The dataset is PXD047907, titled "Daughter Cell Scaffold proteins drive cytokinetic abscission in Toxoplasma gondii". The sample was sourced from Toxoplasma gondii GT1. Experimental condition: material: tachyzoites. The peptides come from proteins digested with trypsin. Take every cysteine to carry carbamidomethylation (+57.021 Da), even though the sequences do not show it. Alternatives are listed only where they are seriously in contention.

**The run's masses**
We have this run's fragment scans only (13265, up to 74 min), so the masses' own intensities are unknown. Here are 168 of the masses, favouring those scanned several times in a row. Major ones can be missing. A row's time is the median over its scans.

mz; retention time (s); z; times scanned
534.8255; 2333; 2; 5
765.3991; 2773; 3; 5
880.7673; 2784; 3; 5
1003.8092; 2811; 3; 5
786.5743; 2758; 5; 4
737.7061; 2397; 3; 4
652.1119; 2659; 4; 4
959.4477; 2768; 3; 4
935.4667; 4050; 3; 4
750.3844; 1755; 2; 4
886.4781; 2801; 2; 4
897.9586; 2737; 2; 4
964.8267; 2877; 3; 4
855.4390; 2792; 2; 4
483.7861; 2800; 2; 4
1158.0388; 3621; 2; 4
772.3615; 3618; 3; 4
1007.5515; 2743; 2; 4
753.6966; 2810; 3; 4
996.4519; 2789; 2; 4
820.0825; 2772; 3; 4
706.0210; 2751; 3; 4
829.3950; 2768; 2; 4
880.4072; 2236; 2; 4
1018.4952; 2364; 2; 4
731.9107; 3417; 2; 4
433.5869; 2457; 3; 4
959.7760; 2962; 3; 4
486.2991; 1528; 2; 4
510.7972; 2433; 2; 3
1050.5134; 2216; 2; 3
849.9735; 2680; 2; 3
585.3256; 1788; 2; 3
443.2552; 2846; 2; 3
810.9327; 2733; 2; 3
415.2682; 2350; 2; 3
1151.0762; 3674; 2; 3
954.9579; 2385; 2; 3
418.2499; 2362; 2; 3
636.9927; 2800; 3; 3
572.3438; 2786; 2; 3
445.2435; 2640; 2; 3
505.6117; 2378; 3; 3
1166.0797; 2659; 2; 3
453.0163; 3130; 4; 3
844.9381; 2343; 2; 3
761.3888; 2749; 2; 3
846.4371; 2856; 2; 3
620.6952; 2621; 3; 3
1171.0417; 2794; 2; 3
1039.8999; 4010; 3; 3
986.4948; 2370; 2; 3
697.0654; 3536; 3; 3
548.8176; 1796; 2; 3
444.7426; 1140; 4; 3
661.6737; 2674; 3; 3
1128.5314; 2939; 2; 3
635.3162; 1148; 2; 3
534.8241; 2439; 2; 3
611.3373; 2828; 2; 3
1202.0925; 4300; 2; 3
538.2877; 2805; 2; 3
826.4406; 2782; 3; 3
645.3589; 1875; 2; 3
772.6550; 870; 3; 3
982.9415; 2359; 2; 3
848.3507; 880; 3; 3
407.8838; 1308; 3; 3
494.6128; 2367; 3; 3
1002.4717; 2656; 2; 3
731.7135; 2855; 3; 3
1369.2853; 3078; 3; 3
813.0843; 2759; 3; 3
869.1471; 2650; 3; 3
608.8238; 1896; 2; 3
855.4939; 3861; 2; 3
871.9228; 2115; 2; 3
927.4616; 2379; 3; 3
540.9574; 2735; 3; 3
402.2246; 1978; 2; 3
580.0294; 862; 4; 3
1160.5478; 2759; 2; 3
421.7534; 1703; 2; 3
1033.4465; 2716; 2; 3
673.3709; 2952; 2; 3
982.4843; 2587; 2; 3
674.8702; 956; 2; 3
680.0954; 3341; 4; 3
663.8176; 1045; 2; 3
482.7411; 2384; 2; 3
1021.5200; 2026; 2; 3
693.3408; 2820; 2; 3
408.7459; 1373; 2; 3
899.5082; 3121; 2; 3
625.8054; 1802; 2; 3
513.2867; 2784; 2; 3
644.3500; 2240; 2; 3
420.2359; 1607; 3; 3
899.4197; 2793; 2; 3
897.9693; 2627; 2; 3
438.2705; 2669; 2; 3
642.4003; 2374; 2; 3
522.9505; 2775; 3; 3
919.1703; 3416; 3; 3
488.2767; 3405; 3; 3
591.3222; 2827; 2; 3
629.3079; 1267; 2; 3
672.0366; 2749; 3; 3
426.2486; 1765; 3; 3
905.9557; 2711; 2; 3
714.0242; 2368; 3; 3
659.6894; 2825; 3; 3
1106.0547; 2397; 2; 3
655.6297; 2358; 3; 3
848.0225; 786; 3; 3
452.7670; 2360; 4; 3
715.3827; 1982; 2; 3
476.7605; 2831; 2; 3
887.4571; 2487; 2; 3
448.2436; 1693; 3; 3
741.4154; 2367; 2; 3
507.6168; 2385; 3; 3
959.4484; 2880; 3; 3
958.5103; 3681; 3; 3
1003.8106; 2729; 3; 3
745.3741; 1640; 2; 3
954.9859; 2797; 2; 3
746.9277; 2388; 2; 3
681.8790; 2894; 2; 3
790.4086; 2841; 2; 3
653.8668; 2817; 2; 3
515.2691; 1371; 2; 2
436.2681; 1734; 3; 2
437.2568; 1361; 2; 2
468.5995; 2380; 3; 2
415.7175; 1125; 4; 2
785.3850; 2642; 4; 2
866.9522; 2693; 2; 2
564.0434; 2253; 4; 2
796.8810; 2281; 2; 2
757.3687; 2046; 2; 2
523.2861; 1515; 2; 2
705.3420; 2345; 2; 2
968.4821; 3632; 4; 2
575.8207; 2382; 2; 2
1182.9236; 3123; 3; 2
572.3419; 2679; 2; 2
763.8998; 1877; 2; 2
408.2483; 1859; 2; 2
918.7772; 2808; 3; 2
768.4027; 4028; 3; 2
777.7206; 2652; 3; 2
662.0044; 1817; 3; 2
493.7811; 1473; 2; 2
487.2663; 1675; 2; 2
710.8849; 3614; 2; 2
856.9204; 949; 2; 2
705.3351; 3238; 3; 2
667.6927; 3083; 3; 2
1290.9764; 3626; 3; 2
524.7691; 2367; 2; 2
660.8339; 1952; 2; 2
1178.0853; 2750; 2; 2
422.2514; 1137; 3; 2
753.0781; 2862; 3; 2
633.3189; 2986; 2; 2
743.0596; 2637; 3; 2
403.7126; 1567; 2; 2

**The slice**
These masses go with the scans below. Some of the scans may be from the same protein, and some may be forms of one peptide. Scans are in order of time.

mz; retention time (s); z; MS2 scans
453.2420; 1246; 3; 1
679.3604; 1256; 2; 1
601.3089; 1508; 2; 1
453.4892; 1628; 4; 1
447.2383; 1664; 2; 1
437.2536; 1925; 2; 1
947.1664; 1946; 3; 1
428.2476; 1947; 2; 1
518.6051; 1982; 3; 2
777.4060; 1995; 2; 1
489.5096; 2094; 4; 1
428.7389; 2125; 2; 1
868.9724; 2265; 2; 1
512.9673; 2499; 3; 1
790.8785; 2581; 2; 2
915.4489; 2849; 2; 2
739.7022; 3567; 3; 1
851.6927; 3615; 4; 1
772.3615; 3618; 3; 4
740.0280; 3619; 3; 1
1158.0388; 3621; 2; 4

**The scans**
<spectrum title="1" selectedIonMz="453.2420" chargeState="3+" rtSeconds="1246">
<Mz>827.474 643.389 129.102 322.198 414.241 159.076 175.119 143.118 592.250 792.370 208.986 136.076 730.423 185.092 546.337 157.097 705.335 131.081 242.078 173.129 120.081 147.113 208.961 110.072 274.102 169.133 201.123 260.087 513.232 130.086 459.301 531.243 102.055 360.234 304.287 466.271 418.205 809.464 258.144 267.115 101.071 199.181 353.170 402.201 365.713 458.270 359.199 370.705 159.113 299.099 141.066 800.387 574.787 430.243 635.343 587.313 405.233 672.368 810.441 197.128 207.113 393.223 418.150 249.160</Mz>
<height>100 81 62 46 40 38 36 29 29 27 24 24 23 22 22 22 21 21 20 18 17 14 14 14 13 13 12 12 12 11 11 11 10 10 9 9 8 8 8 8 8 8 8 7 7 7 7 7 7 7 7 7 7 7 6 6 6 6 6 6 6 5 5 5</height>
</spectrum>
ID: TGDSGLPSPSVGKR (99%)
Protein: Bifunctional dihydrofolate reductase-thymidylate synthase (Q07422)
Matched peaks:
mz,ion
129.102,internal VG-CO
131.081,a2
141.066,b2-H2O
157.097,internal VG
159.076,b2
175.119,y1
185.092,internal PS
242.078,internal GDS-H2O
258.144,internal SGL
260.087,internal GDS
274.102,b3
322.198,y6(2+)
360.234,y3
365.713,y7(2+)
405.233,y8-H2O(2+)
414.241,y8(2+)
459.301,y4
513.232,b6-H2O
531.243,b6
546.337,y5
643.389,y6
730.423,y7
809.464,y8-H2O
810.441,y8-NH3
827.474,y8

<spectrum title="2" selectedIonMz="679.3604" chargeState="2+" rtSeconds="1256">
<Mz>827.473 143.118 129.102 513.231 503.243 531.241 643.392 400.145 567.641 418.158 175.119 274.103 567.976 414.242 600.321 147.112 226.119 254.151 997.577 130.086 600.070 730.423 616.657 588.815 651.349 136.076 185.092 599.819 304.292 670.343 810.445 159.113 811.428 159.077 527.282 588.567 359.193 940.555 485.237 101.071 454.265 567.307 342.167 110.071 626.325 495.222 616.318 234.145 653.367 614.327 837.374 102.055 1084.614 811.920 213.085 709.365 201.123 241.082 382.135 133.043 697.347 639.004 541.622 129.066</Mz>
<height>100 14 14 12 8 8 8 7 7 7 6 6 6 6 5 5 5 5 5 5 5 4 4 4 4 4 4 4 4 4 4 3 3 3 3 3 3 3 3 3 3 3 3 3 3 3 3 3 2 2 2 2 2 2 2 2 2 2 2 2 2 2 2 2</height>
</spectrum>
The same neutral mass as scan 1, at another charge and at about the same time. Shared peaks include scan 1's b2, b3, b6, y1, y6, y7, y8 and y8(2+).
ID: TGDSGLPSPSVGKR (99%)
Protein: Bifunctional dihydrofolate reductase-thymidylate synthase (Q07422)
Matched peaks:
mz,ion
159.077,b2
175.119,y1
185.092,internal PS
274.103,b3
400.145,b5-H2O
414.242,y8(2+)
418.158,b5
503.243,a6
513.231,b6-H2O
531.241,b6
600.321,y12(2+)
643.392,y6
670.343,precursor-H2O(2+)
730.423,y7
810.445,y8-NH3
827.473,y8
940.555,y9
997.577,y10
1084.614,y11

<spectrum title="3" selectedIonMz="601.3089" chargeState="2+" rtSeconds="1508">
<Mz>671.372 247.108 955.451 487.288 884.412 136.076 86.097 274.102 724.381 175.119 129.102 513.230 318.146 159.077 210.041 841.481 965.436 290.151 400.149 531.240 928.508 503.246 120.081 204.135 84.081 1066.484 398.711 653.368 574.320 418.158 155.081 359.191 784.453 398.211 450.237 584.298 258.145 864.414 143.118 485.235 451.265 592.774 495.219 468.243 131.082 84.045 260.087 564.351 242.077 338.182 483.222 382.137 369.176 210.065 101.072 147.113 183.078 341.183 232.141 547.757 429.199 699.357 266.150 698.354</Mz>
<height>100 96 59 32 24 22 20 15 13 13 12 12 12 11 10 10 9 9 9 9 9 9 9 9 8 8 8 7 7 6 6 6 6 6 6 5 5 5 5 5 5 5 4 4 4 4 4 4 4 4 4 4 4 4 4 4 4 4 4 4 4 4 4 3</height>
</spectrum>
Relative to scan 1, this peptide measures about 156.10 Da lighter. Recurring here: that scan's b2, b3 and b6. Shifted by that mass: that scan's y3 to 204.135 (y2 here), y6 to 487.288 (y5 here), y7 to 574.320 (y6 here), y8 to 671.372 (y7 here).
ID: TGDSGLPSPSVGK (99%)
Protein: Bifunctional dihydrofolate reductase-thymidylate synthase (Q07422)
Matched peaks:
mz,ion
84.081,K-NH3 immonium
86.097,L/I immonium
129.102,y1-H2O
131.082,a2
147.113,y1
159.077,b2
204.135,y2
242.077,internal GDS-H2O
258.145,internal SGL
260.087,internal GDS
274.102,b3
341.183,internal PSVG
369.176,internal PSPS
400.149,b5-H2O
418.158,b5
468.243,internal PSPSV
487.288,y5
503.246,a6
513.230,b6-H2O
531.240,b6
574.320,y6
653.368,y7-H2O
671.372,y7
784.453,y8
841.481,y9
928.508,y10

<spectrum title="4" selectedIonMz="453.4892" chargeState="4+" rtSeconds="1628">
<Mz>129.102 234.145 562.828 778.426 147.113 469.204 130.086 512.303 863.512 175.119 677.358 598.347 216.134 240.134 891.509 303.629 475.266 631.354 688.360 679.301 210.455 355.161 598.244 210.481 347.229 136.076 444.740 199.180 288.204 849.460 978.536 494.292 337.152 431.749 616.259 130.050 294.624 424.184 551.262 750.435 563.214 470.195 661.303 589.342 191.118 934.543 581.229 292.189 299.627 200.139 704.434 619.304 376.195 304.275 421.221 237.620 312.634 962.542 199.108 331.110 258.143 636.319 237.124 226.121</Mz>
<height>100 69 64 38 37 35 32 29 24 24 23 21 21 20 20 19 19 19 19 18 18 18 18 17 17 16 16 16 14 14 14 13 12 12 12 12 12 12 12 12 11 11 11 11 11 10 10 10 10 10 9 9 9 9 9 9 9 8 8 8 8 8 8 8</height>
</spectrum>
ID: EKDNEATYRPIFISK (99%)
Protein: Bifunctional dihydrofolate reductase-thymidylate synthase (Q07422)
Matched peaks:
mz,ion
129.102,y1-H2O
130.086,y1-NH3
136.076,Y immonium
147.113,y1
216.134,y2-H2O
234.145,y2
240.134,b2-H2O
258.143,b2
299.627,b5-H2O(2+)
347.229,y3
355.161,b3-H2O
421.221,internal TYR
469.204,b4-H2O
512.303,y8(2+)
562.828,y9(2+)
589.342,y10-H2O(2+)
598.244,b5-H2O
598.347,y10(2+)
616.259,b5
704.434,y6

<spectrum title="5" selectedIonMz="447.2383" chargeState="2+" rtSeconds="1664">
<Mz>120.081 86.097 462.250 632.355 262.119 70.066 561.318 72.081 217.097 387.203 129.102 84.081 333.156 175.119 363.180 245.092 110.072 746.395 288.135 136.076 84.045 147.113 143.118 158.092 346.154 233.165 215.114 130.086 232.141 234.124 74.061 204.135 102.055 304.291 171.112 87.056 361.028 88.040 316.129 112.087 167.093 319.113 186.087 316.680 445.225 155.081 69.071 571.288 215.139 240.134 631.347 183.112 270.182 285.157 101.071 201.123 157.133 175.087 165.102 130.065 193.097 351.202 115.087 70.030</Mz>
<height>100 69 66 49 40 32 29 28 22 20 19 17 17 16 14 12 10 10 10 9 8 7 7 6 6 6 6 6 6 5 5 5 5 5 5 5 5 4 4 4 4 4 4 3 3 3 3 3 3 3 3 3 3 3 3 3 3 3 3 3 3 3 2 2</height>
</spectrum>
ID: FNAVVMGR (99%)
Protein: Bifunctional dihydrofolate reductase-thymidylate synthase (Q07422)
Matched peaks:
mz,ion
72.081,V immonium
87.056,N immonium
112.087,R-NH3 immonium
120.081,F immonium
143.118,internal AV-CO
158.092,y1-NH3
171.112,internal AV
175.119,y1
186.087,internal NA
215.114,y2-NH3
232.141,y2
234.124,a2
245.092,b2-NH3
262.119,b2
270.182,internal AVV
285.157,internal NAV
288.135,internal VMG
316.129,b3-NH3
316.680,y6(2+)
333.156,b3
346.154,y3-NH3
363.180,y3
387.203,internal VVMG
445.225,y4-NH3
462.250,y4
561.318,y5
632.355,y6
746.395,y7

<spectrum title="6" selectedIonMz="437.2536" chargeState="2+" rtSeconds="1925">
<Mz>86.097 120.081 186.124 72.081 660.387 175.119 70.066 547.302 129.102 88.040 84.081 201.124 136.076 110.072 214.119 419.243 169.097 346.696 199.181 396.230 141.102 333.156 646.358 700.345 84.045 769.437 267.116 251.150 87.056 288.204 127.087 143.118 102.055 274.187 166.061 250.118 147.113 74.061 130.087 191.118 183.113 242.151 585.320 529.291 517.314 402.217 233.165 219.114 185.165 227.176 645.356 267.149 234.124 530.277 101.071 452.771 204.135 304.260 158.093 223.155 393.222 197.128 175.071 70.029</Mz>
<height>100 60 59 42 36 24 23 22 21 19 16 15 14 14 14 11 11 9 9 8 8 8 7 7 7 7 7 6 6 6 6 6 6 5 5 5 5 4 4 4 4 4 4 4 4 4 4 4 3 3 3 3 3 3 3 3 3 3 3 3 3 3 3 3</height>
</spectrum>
ID: NVIQMLR (99%)
Protein: Bifunctional dihydrofolate reductase-thymidylate synthase (Q07422)
Matched peaks:
mz,ion
72.081,V immonium
84.045,Q-NH3 immonium
86.097,L/I immonium
87.056,a1
101.071,Q immonium
158.093,y1-NH3
175.119,y1
186.124,a2
214.119,b2
242.151,internal IQ
288.204,y2
402.217,y3-NH3
419.243,y3
529.291,y4-H2O
530.277,y4-NH3
547.302,y4
660.387,y5

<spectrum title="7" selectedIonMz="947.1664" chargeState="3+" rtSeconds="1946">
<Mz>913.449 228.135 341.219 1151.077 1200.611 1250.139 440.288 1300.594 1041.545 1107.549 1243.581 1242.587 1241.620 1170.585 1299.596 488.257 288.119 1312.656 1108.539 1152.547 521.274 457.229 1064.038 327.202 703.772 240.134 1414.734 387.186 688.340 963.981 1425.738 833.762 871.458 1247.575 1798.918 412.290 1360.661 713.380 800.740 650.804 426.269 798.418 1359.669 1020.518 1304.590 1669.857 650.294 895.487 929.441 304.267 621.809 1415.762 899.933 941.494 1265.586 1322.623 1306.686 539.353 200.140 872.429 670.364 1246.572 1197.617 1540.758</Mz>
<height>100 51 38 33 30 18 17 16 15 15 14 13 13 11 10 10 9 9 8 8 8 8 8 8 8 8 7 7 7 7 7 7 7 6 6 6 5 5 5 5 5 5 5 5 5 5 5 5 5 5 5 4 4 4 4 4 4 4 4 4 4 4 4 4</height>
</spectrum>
ID: LNIVVSSSLKEEDIAAEKPQAEGQQR (99%)
Protein: Bifunctional dihydrofolate reductase-thymidylate synthase (Q07422)
Matched peaks:
mz,ion
200.140,a2
228.135,b2
327.202,internal NIV
341.219,b3
387.186,internal KEE
412.290,a4
426.269,internal NIVV
440.288,b4
457.229,y8(2+)
488.257,y4
521.274,y9(2+)
539.353,b5
688.340,y6
713.380,y13(2+)
833.762,y23(3+)
871.458,y24(3+)
899.933,y16(2+)
913.449,y8
941.494,precursor-NH3(3+)
963.981,y17(2+)
1020.518,y18(2+)
1041.545,y9
1064.038,y19(2+)
1107.549,y20(2+)
1151.077,y21(2+)
1170.585,y10
1200.611,y22(2+)
1241.620,y11
1250.139,y23(2+)
1306.686,y24(2+)
1312.656,y12
1414.734,b13
1425.738,y13
1540.758,y14
1798.918,b17

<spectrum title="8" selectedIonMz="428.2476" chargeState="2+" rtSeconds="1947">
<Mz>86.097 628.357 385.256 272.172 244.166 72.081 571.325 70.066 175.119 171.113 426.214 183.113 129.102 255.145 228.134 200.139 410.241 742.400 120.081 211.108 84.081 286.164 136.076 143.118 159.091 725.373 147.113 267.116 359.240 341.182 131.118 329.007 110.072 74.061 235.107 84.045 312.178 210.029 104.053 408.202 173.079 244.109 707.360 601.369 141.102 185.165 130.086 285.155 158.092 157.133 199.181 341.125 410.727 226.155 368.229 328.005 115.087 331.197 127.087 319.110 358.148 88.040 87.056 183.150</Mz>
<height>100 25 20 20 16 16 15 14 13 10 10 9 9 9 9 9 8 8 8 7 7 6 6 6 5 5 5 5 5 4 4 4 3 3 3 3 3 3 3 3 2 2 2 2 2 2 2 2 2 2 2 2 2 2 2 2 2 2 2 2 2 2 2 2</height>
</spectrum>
ID: LNGWLPR (99%)
Protein: Bifunctional dihydrofolate reductase-thymidylate synthase (Q07422)
Matched peaks:
mz,ion
70.066,P immonium
86.097,L/I immonium
87.056,N immonium
158.092,y1-NH3
159.091,W immonium
175.119,y1
200.139,a2
211.108,b2-NH3
228.134,b2
244.109,internal GW
255.145,y2-NH3
272.172,y2
285.155,b3
368.229,y3-NH3
385.256,y3
628.357,y5
725.373,y6-NH3
742.400,y6

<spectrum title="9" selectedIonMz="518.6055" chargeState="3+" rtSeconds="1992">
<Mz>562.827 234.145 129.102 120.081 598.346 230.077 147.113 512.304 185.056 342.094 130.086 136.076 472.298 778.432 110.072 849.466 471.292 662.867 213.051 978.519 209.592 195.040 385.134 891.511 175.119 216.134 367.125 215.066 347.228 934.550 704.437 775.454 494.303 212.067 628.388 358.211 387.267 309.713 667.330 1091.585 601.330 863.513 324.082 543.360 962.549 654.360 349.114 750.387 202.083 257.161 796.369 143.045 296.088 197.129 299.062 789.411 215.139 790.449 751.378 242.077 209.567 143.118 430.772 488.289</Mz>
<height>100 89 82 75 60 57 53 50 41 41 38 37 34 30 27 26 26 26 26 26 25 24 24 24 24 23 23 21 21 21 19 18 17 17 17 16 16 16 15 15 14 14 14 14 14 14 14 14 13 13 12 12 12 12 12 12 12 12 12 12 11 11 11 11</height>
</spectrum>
Compared with scan 4, the neutral mass is about 257.13 Da lighter. The peaks in common include scan 4's y1, y2, y3, y6, y8(2+), y9(2+) and y10(2+).
ID: DNEATYRPIFISK (99%)
Protein: Bifunctional dihydrofolate reductase-thymidylate synthase (Q07422)
Matched peaks:
mz,ion
120.081,F immonium
129.102,y1-H2O
130.086,y1-NH3
136.076,Y immonium
147.113,y1
202.083,a2
212.067,b2-H2O
213.051,b2-NH3
216.134,y2-H2O
230.077,b2
234.145,y2
342.094,b3-NH3
347.228,y3
358.211,internal PIF
430.772,y7(2+)
494.303,y4
512.304,y8(2+)
562.827,y9(2+)
598.346,y10(2+)
654.360,y11-NH3(2+)
662.867,y11(2+)
704.437,y6

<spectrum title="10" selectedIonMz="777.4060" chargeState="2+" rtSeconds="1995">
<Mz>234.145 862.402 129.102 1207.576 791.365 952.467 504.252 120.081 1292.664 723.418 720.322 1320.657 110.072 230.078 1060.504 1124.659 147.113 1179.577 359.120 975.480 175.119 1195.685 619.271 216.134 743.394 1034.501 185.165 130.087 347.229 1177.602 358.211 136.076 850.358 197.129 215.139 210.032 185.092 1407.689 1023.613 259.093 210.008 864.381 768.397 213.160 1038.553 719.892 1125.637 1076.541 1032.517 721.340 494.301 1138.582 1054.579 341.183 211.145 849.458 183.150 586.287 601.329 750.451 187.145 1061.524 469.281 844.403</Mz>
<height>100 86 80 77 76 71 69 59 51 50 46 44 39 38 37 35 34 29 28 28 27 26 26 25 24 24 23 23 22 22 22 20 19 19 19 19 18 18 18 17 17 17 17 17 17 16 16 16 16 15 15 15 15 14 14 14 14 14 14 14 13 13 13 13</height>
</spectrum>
The same neutral mass as scan 9, in a different charge state and at about the same time. The peaks in common include that scan's b2, y1, y2, y3 and y4.
ID: DNEATYRPIFISK (99%)
Protein: Bifunctional dihydrofolate reductase-thymidylate synthase (Q07422)
Matched peaks:
mz,ion
120.081,F immonium
129.102,y1-H2O
130.087,y1-NH3
136.076,Y immonium
147.113,y1
216.134,y2-H2O
230.078,b2
234.145,y2
347.229,y3
358.211,internal PIF
359.120,b3
494.301,y4
719.892,y12(2+)
768.397,precursor-H2O(2+)
850.358,b7
1023.613,y8
1032.517,a9
1060.504,b9
1124.659,y9
1179.577,a10
1195.685,y10
1207.576,b10
1292.664,a11
1320.657,b11
1407.689,b12

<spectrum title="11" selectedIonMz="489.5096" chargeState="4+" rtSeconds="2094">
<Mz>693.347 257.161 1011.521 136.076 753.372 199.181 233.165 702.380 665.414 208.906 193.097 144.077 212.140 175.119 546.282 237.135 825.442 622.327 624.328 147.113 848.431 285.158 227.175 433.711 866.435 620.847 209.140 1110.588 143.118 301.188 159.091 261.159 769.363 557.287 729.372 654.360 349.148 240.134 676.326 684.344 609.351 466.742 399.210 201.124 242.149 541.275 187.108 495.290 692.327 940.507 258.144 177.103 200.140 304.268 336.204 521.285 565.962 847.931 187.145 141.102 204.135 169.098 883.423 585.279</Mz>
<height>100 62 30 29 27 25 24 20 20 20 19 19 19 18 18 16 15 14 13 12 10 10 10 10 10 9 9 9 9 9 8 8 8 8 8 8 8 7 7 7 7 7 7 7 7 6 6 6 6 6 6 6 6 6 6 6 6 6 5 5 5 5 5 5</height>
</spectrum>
ID: LFGYQVHVWCPRPPAK (90%)
Protein: NAD(P)H-hydrate epimerase (TGGT1_249650, S7V055)
Matched peaks:
mz,ion
136.076,Y immonium
147.113,y1
159.091,W immonium
200.140,y2-H2O
201.124,y2-NH3
233.165,a2
261.159,b2
336.204,internal VHV
624.328,y10(2+)
665.414,y6
729.372,y12-NH3(2+)
825.442,y7
847.931,y14(2+)
848.431,y14(2+) isotope
1011.521,y8
1110.588,y9

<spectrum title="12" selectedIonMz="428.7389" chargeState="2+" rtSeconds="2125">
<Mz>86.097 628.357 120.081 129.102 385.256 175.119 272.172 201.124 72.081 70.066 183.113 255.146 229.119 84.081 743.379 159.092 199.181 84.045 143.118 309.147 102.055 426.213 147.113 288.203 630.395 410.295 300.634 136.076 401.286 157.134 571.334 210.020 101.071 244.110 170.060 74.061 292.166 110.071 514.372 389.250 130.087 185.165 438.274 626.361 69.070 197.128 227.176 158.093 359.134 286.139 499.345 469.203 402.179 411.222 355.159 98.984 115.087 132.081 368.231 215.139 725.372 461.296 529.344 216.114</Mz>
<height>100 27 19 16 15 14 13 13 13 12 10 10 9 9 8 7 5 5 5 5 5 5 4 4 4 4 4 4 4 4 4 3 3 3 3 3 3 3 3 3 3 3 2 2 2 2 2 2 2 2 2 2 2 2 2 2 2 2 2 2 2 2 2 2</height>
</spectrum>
Relative to scan 8, this peptide measures about 0.98 Da heavier. The peaks in common include that scan's y1, y2, y3 and y5. Moved by the same mass: scan 8's b2 to 229.119, b3 to 286.139, y6 to 743.379.
ID: LN(deam)GWLPR (99%)
Protein: Bifunctional dihydrofolate reductase-thymidylate synthase (Q07422)
Matched peaks:
mz,ion
70.066,P immonium
86.097,L/I immonium
158.093,y1-NH3
159.092,W immonium
175.119,y1
201.124,a2
216.114,internal GW-CO
229.119,b2
244.110,internal GW
255.146,y2-NH3
272.172,y2
286.139,b3
359.134,internal N(deam)GW
368.231,y3-NH3
385.256,y3
571.334,y4
628.357,y5
743.379,y6

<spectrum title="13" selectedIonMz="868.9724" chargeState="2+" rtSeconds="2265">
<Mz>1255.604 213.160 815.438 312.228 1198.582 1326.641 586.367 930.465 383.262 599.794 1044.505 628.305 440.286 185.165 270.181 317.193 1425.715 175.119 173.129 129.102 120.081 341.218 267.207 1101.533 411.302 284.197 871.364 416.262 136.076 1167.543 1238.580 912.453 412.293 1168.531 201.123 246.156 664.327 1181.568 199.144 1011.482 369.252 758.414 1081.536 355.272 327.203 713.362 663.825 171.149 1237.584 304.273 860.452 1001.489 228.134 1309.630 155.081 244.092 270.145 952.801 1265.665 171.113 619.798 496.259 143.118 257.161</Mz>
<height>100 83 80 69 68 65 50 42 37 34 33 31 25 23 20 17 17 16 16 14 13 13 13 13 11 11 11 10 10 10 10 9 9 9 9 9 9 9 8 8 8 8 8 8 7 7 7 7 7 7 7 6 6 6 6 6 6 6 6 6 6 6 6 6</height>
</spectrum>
ID: VLVVAGPGNN(deam)GGDGLVAAR (99%)
Protein: NAD(P)H-hydrate epimerase (TGGT1_249650, S7V055)
Matched peaks:
mz,ion
143.118,internal VA-CO
155.081,internal GP
171.113,internal VA
171.149,internal VV-CO
175.119,y1
185.165,a2
199.144,internal VV
213.160,b2
228.134,internal VAG
246.156,y2
270.181,internal VVA
284.197,internal LVA
312.228,b3
317.193,y3
327.203,internal VVAG
341.218,internal GLVA
416.262,y4
586.367,y6
599.794,y13(2+)
619.798,y14-NH3(2+)
628.305,y14(2+)
663.825,y15(2+)
664.327,y15(2+) isotope
713.362,y16(2+)
758.414,y8
815.438,y9
860.452,precursor-NH3(2+)
912.453,y10-H2O
930.465,y10
1044.505,y11
1101.533,y12
1198.582,y13
1237.584,y14-H2O
1238.580,y14-NH3
1255.604,y14
1326.641,y15
1425.715,y16

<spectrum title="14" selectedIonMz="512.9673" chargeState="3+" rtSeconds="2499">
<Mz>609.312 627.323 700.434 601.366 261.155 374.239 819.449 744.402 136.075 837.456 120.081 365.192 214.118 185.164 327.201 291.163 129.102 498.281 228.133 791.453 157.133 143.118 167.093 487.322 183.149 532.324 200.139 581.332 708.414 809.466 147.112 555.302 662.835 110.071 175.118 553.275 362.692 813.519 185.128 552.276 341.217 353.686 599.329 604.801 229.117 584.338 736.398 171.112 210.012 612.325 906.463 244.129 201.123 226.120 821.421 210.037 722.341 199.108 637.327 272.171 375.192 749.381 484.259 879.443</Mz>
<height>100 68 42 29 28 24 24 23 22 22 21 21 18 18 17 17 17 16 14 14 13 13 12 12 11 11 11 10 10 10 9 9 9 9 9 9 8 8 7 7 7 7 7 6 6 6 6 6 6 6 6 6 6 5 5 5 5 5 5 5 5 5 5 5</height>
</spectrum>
ID: EPRPFPIVNILNK (99%)
Protein: Bifunctional dihydrofolate reductase-thymidylate synthase (Q07422)
Matched peaks:
mz,ion
120.081,F immonium
129.102,y1-H2O
147.112,y1
199.108,a2
200.139,internal NI-CO
214.118,internal VN
228.133,internal NI
244.129,y2-NH3
261.155,y2
327.201,internal IVN
341.217,internal NIL
353.686,b6-H2O(2+)
362.692,b6(2+)
365.192,b3-H2O
374.239,y3
487.322,y4
498.281,internal PRPF
584.338,y5-NH3
599.329,a5
601.366,y5
609.312,b5-H2O
627.323,b5
700.434,y6
708.414,internal PRPFPI
809.466,a7
813.519,y7
819.449,b7-H2O
837.456,b7

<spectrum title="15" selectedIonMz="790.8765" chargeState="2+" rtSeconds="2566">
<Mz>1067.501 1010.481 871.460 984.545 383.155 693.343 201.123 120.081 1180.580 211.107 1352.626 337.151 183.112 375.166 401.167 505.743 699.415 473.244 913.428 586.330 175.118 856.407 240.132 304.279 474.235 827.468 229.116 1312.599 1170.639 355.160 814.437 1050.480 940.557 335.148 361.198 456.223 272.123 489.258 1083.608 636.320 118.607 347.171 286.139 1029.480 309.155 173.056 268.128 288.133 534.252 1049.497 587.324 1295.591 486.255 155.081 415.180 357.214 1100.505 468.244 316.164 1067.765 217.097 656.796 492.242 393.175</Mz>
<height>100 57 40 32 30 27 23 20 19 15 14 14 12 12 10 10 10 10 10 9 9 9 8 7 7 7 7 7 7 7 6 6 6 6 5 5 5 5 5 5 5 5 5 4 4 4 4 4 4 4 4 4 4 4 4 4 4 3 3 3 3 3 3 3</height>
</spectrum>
ID: EVGDIGPGYGFQWR (99%)
Protein: Bifunctional dihydrofolate reductase-thymidylate synthase (Q07422)
Matched peaks:
mz,ion
120.081,F immonium
155.081,internal GP
173.056,internal GD
175.118,y1
201.123,a2
211.107,b2-H2O
229.116,b2
268.128,b3-H2O
272.123,internal VGD
286.139,b3
361.198,y2
375.166,internal GPGY
383.155,b4-H2O
401.167,b4
489.258,y3
505.743,y8(2+)
534.252,y9(2+)
636.320,y4
693.343,y5
856.407,y6
913.428,y7
1010.481,y8
1050.480,y9-NH3
1067.501,y9
1180.580,y10
1295.591,y11
1352.626,y12

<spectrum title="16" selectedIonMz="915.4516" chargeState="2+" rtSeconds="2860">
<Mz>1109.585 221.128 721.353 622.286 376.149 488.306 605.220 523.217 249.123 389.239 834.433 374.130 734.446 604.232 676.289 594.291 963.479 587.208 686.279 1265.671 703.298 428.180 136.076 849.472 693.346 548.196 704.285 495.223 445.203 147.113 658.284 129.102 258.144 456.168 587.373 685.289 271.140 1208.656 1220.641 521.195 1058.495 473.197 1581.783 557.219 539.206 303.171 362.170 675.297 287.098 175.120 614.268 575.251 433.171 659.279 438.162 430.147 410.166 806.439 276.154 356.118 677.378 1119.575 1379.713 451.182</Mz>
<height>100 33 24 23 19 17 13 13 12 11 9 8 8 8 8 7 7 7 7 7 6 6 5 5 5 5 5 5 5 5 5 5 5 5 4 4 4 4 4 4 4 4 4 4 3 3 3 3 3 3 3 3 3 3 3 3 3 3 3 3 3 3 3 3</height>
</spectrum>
ID: TFSDNGVPYDFVVLEK (99%)
Protein: Bifunctional dihydrofolate reductase-thymidylate synthase (Q07422)
Matched peaks:
mz,ion
129.102,y1-H2O
136.076,Y immonium
147.113,y1
221.128,a2
249.123,b2
258.144,y2-H2O
271.140,internal NGV
276.154,y2
287.098,internal DNG
362.170,internal DFV
374.130,internal SDNG
376.149,internal PYD
389.239,y3
433.171,b4-H2O
451.182,b4
488.306,y4
523.217,internal PYDF
548.196,b5-NH3
587.373,y5
604.232,b6-H2O
605.220,b6-NH3
622.286,internal PYDFV
703.298,b7-H2O
704.285,b7-NH3
721.353,internal PYDFVV
734.446,y6
849.472,y7
1109.585,y9
1208.656,y10
1265.671,y11
1379.713,y12
1581.783,y14

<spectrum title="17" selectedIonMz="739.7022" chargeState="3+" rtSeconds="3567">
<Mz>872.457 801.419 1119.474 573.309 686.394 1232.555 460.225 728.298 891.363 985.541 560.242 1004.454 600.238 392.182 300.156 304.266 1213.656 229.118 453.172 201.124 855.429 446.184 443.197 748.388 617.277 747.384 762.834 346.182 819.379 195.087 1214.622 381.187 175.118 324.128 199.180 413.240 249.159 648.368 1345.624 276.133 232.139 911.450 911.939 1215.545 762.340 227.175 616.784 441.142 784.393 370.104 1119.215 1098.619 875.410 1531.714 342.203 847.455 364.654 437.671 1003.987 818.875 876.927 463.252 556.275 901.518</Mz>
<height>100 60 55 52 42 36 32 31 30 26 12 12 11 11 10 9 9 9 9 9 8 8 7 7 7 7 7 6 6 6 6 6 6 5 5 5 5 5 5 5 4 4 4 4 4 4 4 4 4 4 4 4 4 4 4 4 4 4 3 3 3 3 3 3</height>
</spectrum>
ID: GHEEFQYLDLIADIINNGR (99%)
Protein: Bifunctional dihydrofolate reductase-thymidylate synthase (Q07422)
Matched peaks:
mz,ion
175.118,y1
195.087,b2
199.180,internal LI-CO
201.124,internal LD-CO
227.175,internal LI
229.118,internal LD
232.139,y2
276.133,internal FQ
300.156,internal IAD
324.128,b3
342.203,internal LDL
346.182,y3
364.654,b6(2+)
392.182,internal YLD
413.240,internal DLIA
437.671,b7-NH3(2+)
443.197,y4-NH3
446.184,b7(2+)
453.172,b4
460.225,y4
556.275,y5-NH3
560.242,b9(2+)
573.309,y5
600.238,b5
616.784,b10(2+)
686.394,y6
728.298,b6
784.393,y7-NH3
801.419,y7
855.429,y8-NH3
872.457,y8
891.363,b7
985.541,y9
1004.454,b8
1098.619,y10
1119.474,b9
1213.656,y11
1232.555,b10
1345.624,b11
1531.714,b13

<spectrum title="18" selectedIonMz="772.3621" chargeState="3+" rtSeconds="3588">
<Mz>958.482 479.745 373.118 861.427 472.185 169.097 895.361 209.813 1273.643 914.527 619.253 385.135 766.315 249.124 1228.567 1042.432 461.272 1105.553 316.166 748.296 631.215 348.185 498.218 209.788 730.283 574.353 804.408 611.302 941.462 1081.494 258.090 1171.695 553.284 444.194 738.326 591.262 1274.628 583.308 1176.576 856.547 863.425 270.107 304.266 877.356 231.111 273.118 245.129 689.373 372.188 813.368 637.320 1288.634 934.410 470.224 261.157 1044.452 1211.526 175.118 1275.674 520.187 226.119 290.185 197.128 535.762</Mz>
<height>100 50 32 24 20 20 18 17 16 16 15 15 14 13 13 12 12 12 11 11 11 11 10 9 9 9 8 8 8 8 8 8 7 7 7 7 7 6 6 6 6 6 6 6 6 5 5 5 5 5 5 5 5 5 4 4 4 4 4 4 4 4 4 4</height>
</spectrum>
ID: EFPCDVFFPAFPGDDILSNK (99%)
Protein: Bifunctional dihydrofolate reductase-thymidylate synthase (Q07422)
Matched peaks:
mz,ion
169.097,internal PA
245.129,internal FP
249.124,a2
258.090,internal PC
261.157,y2
270.107,internal PGD
316.166,internal FPA
348.185,y3
373.118,internal PCD
385.135,internal PGDD
461.272,y4
472.185,internal PCDV
479.745,y9(2+)
498.218,internal PGDDI
520.187,internal FPCD
553.284,y10(2+)
574.353,y5
611.302,internal PGDDIL
619.253,internal PCDVF
631.215,b5-H2O
637.320,y12(2+)
689.373,y6
730.283,b6-H2O
748.296,b6
804.408,y7
861.427,y8
877.356,b7-H2O
895.361,b7
941.462,y9-NH3
958.482,y9
1042.432,b8
1105.553,y10
1176.576,y11
1273.643,y12

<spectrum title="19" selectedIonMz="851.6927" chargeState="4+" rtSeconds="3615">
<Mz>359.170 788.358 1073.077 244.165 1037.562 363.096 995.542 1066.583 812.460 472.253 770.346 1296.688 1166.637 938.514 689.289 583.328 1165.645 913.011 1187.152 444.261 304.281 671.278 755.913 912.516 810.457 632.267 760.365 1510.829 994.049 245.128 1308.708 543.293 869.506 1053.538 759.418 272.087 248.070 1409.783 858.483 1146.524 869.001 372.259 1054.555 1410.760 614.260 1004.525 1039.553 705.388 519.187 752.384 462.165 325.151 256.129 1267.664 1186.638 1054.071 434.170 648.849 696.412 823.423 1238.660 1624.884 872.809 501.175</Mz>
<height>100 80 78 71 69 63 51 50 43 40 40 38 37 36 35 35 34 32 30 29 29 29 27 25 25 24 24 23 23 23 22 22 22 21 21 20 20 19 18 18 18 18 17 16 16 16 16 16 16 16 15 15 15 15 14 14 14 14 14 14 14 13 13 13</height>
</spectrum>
ID: SCDVGLGVPFNIASYSLLTLMVAHVCNLKPK (99%)
Protein: Bifunctional dihydrofolate reductase-thymidylate synthase (Q07422)
Matched peaks:
mz,ion
244.165,y2
245.128,internal PF
248.070,b2
359.170,internal PFN
363.096,b3
372.259,y3
434.170,a4
462.165,b4
472.253,internal PFNI
501.175,b5-H2O
519.187,b5
543.293,internal PFNIA
583.328,y10(2+)
614.260,b6-H2O
632.267,b6
648.849,y11(2+)
671.278,b7-H2O
689.289,b7
705.388,y12(2+)
755.913,y13(2+)
759.418,y6
760.365,a8
770.346,b8-H2O
788.358,b8
812.460,y14(2+)
858.483,y7
869.001,y15(2+)
869.506,y15(2+) isotope
872.809,y23(3+)
912.516,y16(2+)
913.011,y16(2+) isotope
994.049,y17(2+)
995.542,y8
1037.562,y18(2+)
1066.583,y9
1073.077,y19(2+)
1146.524,b11
1165.645,y10
1186.638,y21(2+)
1296.688,y11
1308.708,y23(2+)
1409.783,y12
1510.829,y13

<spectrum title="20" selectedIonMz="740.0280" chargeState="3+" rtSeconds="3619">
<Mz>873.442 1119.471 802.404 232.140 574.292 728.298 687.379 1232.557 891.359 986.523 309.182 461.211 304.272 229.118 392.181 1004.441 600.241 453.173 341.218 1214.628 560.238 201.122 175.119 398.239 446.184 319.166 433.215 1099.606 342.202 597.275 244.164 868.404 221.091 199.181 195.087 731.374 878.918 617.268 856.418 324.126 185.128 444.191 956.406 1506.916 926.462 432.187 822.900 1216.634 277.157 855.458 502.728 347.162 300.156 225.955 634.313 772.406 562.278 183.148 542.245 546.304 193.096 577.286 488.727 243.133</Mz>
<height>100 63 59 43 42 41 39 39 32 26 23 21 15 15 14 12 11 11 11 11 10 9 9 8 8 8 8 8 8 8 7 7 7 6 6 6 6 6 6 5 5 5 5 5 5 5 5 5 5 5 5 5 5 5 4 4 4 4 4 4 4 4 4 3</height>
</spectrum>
Against scan 17, the neutral mass is about 0.98 Da heavier. The peaks in common include that scan's b7, b7(2+), b8, b9, b9(2+), b10, y1 and y2. Moved by the same mass: scan 17's y3 to 347.162, y4 to 461.211, y5 to 574.292, y6 to 687.379, y7 to 802.404.
ID: GHEEFQYLDLIADIINN(deam)GR (99%)
Protein: Bifunctional dihydrofolate reductase-thymidylate synthase (Q07422)
Matched peaks:
mz,ion
175.119,y1
185.128,internal IA
195.087,b2
201.122,internal LD-CO
229.118,internal LD
232.140,y2
300.156,internal IAD
324.126,b3
341.218,internal IIN
342.202,internal LDL
347.162,y3
392.181,internal YLD
446.184,b7(2+)
453.173,b4
461.211,y4
502.728,b8(2+)
560.238,b9(2+)
574.292,y5
600.241,b5
687.379,y6
728.298,b6
802.404,y7
822.900,b14(2+)
856.418,y8-NH3
873.442,y8
891.359,b7
986.523,y9
1004.441,b8
1099.606,y10
1119.471,b9
1214.628,y11
1232.557,b10

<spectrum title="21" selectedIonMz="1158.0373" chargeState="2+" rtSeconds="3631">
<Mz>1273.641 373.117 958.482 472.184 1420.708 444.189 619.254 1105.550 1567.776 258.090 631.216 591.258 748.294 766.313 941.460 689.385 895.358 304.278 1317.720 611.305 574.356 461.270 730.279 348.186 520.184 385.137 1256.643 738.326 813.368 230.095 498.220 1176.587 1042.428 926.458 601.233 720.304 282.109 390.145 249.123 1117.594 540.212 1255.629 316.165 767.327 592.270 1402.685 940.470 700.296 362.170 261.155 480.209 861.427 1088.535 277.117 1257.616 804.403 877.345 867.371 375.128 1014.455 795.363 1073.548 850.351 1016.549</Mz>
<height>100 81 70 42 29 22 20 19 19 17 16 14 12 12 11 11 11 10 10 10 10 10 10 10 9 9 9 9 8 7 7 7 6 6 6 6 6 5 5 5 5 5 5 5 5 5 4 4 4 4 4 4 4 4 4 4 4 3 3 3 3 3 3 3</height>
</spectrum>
Same neutral mass as scan 18, in a different charge state. Recurring here: that scan's y5, y6, y7, y8, y9, y10, y11 and y12.
ID: EFPCDVFFPAFPGDDILSNK (99%)
Protein: Bifunctional dihydrofolate reductase-thymidylate synthase (Q07422)
Matched peaks:
mz,ion
230.095,internal PC-CO
249.123,a2
258.090,internal PC
261.155,y2
277.117,b2
316.165,internal FPA
348.186,y3
362.170,internal DVF
373.117,internal PCD
385.137,internal PGDD
461.270,y4
472.184,internal PCDV
498.220,internal PGDDI
520.184,internal FPCD
574.356,y5
611.305,internal PGDDIL
619.254,internal PCDVF
631.216,b5-H2O
689.385,y6
720.304,a6
730.279,b6-H2O
748.294,b6
804.403,y7
861.427,y8
867.371,a7
877.345,b7-H2O
895.358,b7
940.470,y9-H2O
941.460,y9-NH3
958.482,y9
1042.428,b8
1088.535,y10-NH3
1105.550,y10
1176.587,y11
1255.629,y12-H2O
1273.641,y12
1402.685,y13-H2O
1420.708,y13
1567.776,y14

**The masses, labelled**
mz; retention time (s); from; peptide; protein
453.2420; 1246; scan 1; TGDSGLPSPSVGKR; Bifunctional dihydrofolate reductase-thymidylate synthase (Q07422)
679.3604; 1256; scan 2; TGDSGLPSPSVGKR; Bifunctional dihydrofolate reductase-thymidylate synthase (Q07422)
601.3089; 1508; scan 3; TGDSGLPSPSVGK; Bifunctional dihydrofolate reductase-thymidylate synthase (Q07422)
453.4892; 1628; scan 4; EKDNEATYRPIFISK; Bifunctional dihydrofolate reductase-thymidylate synthase (Q07422)
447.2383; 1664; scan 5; FNAVVMGR; Bifunctional dihydrofolate reductase-thymidylate synthase (Q07422)
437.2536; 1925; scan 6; NVIQMLR; Bifunctional dihydrofolate reductase-thymidylate synthase (Q07422)
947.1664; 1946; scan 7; LNIVVSSSLKEEDIAAEKPQAEGQQR; Bifunctional dihydrofolate reductase-thymidylate synthase (Q07422)
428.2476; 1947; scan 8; LNGWLPR; Bifunctional dihydrofolate reductase-thymidylate synthase (Q07422)
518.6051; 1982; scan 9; DNEATYRPIFISK; Bifunctional dihydrofolate reductase-thymidylate synthase (Q07422)
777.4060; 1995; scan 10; DNEATYRPIFISK; Bifunctional dihydrofolate reductase-thymidylate synthase (Q07422)
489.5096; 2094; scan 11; LFGYQVHVWCPRPPAK; NAD(P)H-hydrate epimerase (S7V055)
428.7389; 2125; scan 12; LN(deam)GWLPR; Bifunctional dihydrofolate reductase-thymidylate synthase (Q07422)
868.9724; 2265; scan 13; VLVVAGPGNN(deam)GGDGLVAAR; NAD(P)H-hydrate epimerase (S7V055)
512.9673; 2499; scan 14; EPRPFPIVNILNK; Bifunctional dihydrofolate reductase-thymidylate synthase (Q07422)
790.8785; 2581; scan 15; EVGDIGPGYGFQWR; Bifunctional dihydrofolate reductase-thymidylate synthase (Q07422)
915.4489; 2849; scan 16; TFSDNGVPYDFVVLEK; Bifunctional dihydrofolate reductase-thymidylate synthase (Q07422)
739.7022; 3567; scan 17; GHEEFQYLDLIADIINNGR; Bifunctional dihydrofolate reductase-thymidylate synthase (Q07422)
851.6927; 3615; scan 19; SCDVGLGVPFNIASYSLLTLMVAHVCNLKPK; Bifunctional dihydrofolate reductase-thymidylate synthase (Q07422)
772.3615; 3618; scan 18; EFPCDVFFPAFPGDDILSNK; Bifunctional dihydrofolate reductase-thymidylate synthase (Q07422)
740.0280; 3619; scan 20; GHEEFQYLDLIADIINN(deam)GR; Bifunctional dihydrofolate reductase-thymidylate synthase (Q07422)
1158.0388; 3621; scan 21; EFPCDVFFPAFPGDDILSNK; Bifunctional dihydrofolate reductase-thymidylate synthase (Q07422)

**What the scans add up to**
- Scans 1, 2, 3, 4, 5, 6, 7, 8, 9, 10, 12, 14, 15, 16, 17, 18, 19, 20 and 21: 14 peptides of Bifunctional dihydrofolate reductase-thymidylate synthase (Q07422). These scans cover residues 49-55, 60-81, 98-123, 177-196, 220-250, 321-339, 421-434, 457-463, 511-541 and 567-579 of its 610 residues.
- Scans 11 and 13: 2 peptides of NAD(P)H-hydrate epimerase (TGGT1_249650, S7V055). These scans cover residues 169-187 and 191-206 of its 343 residues.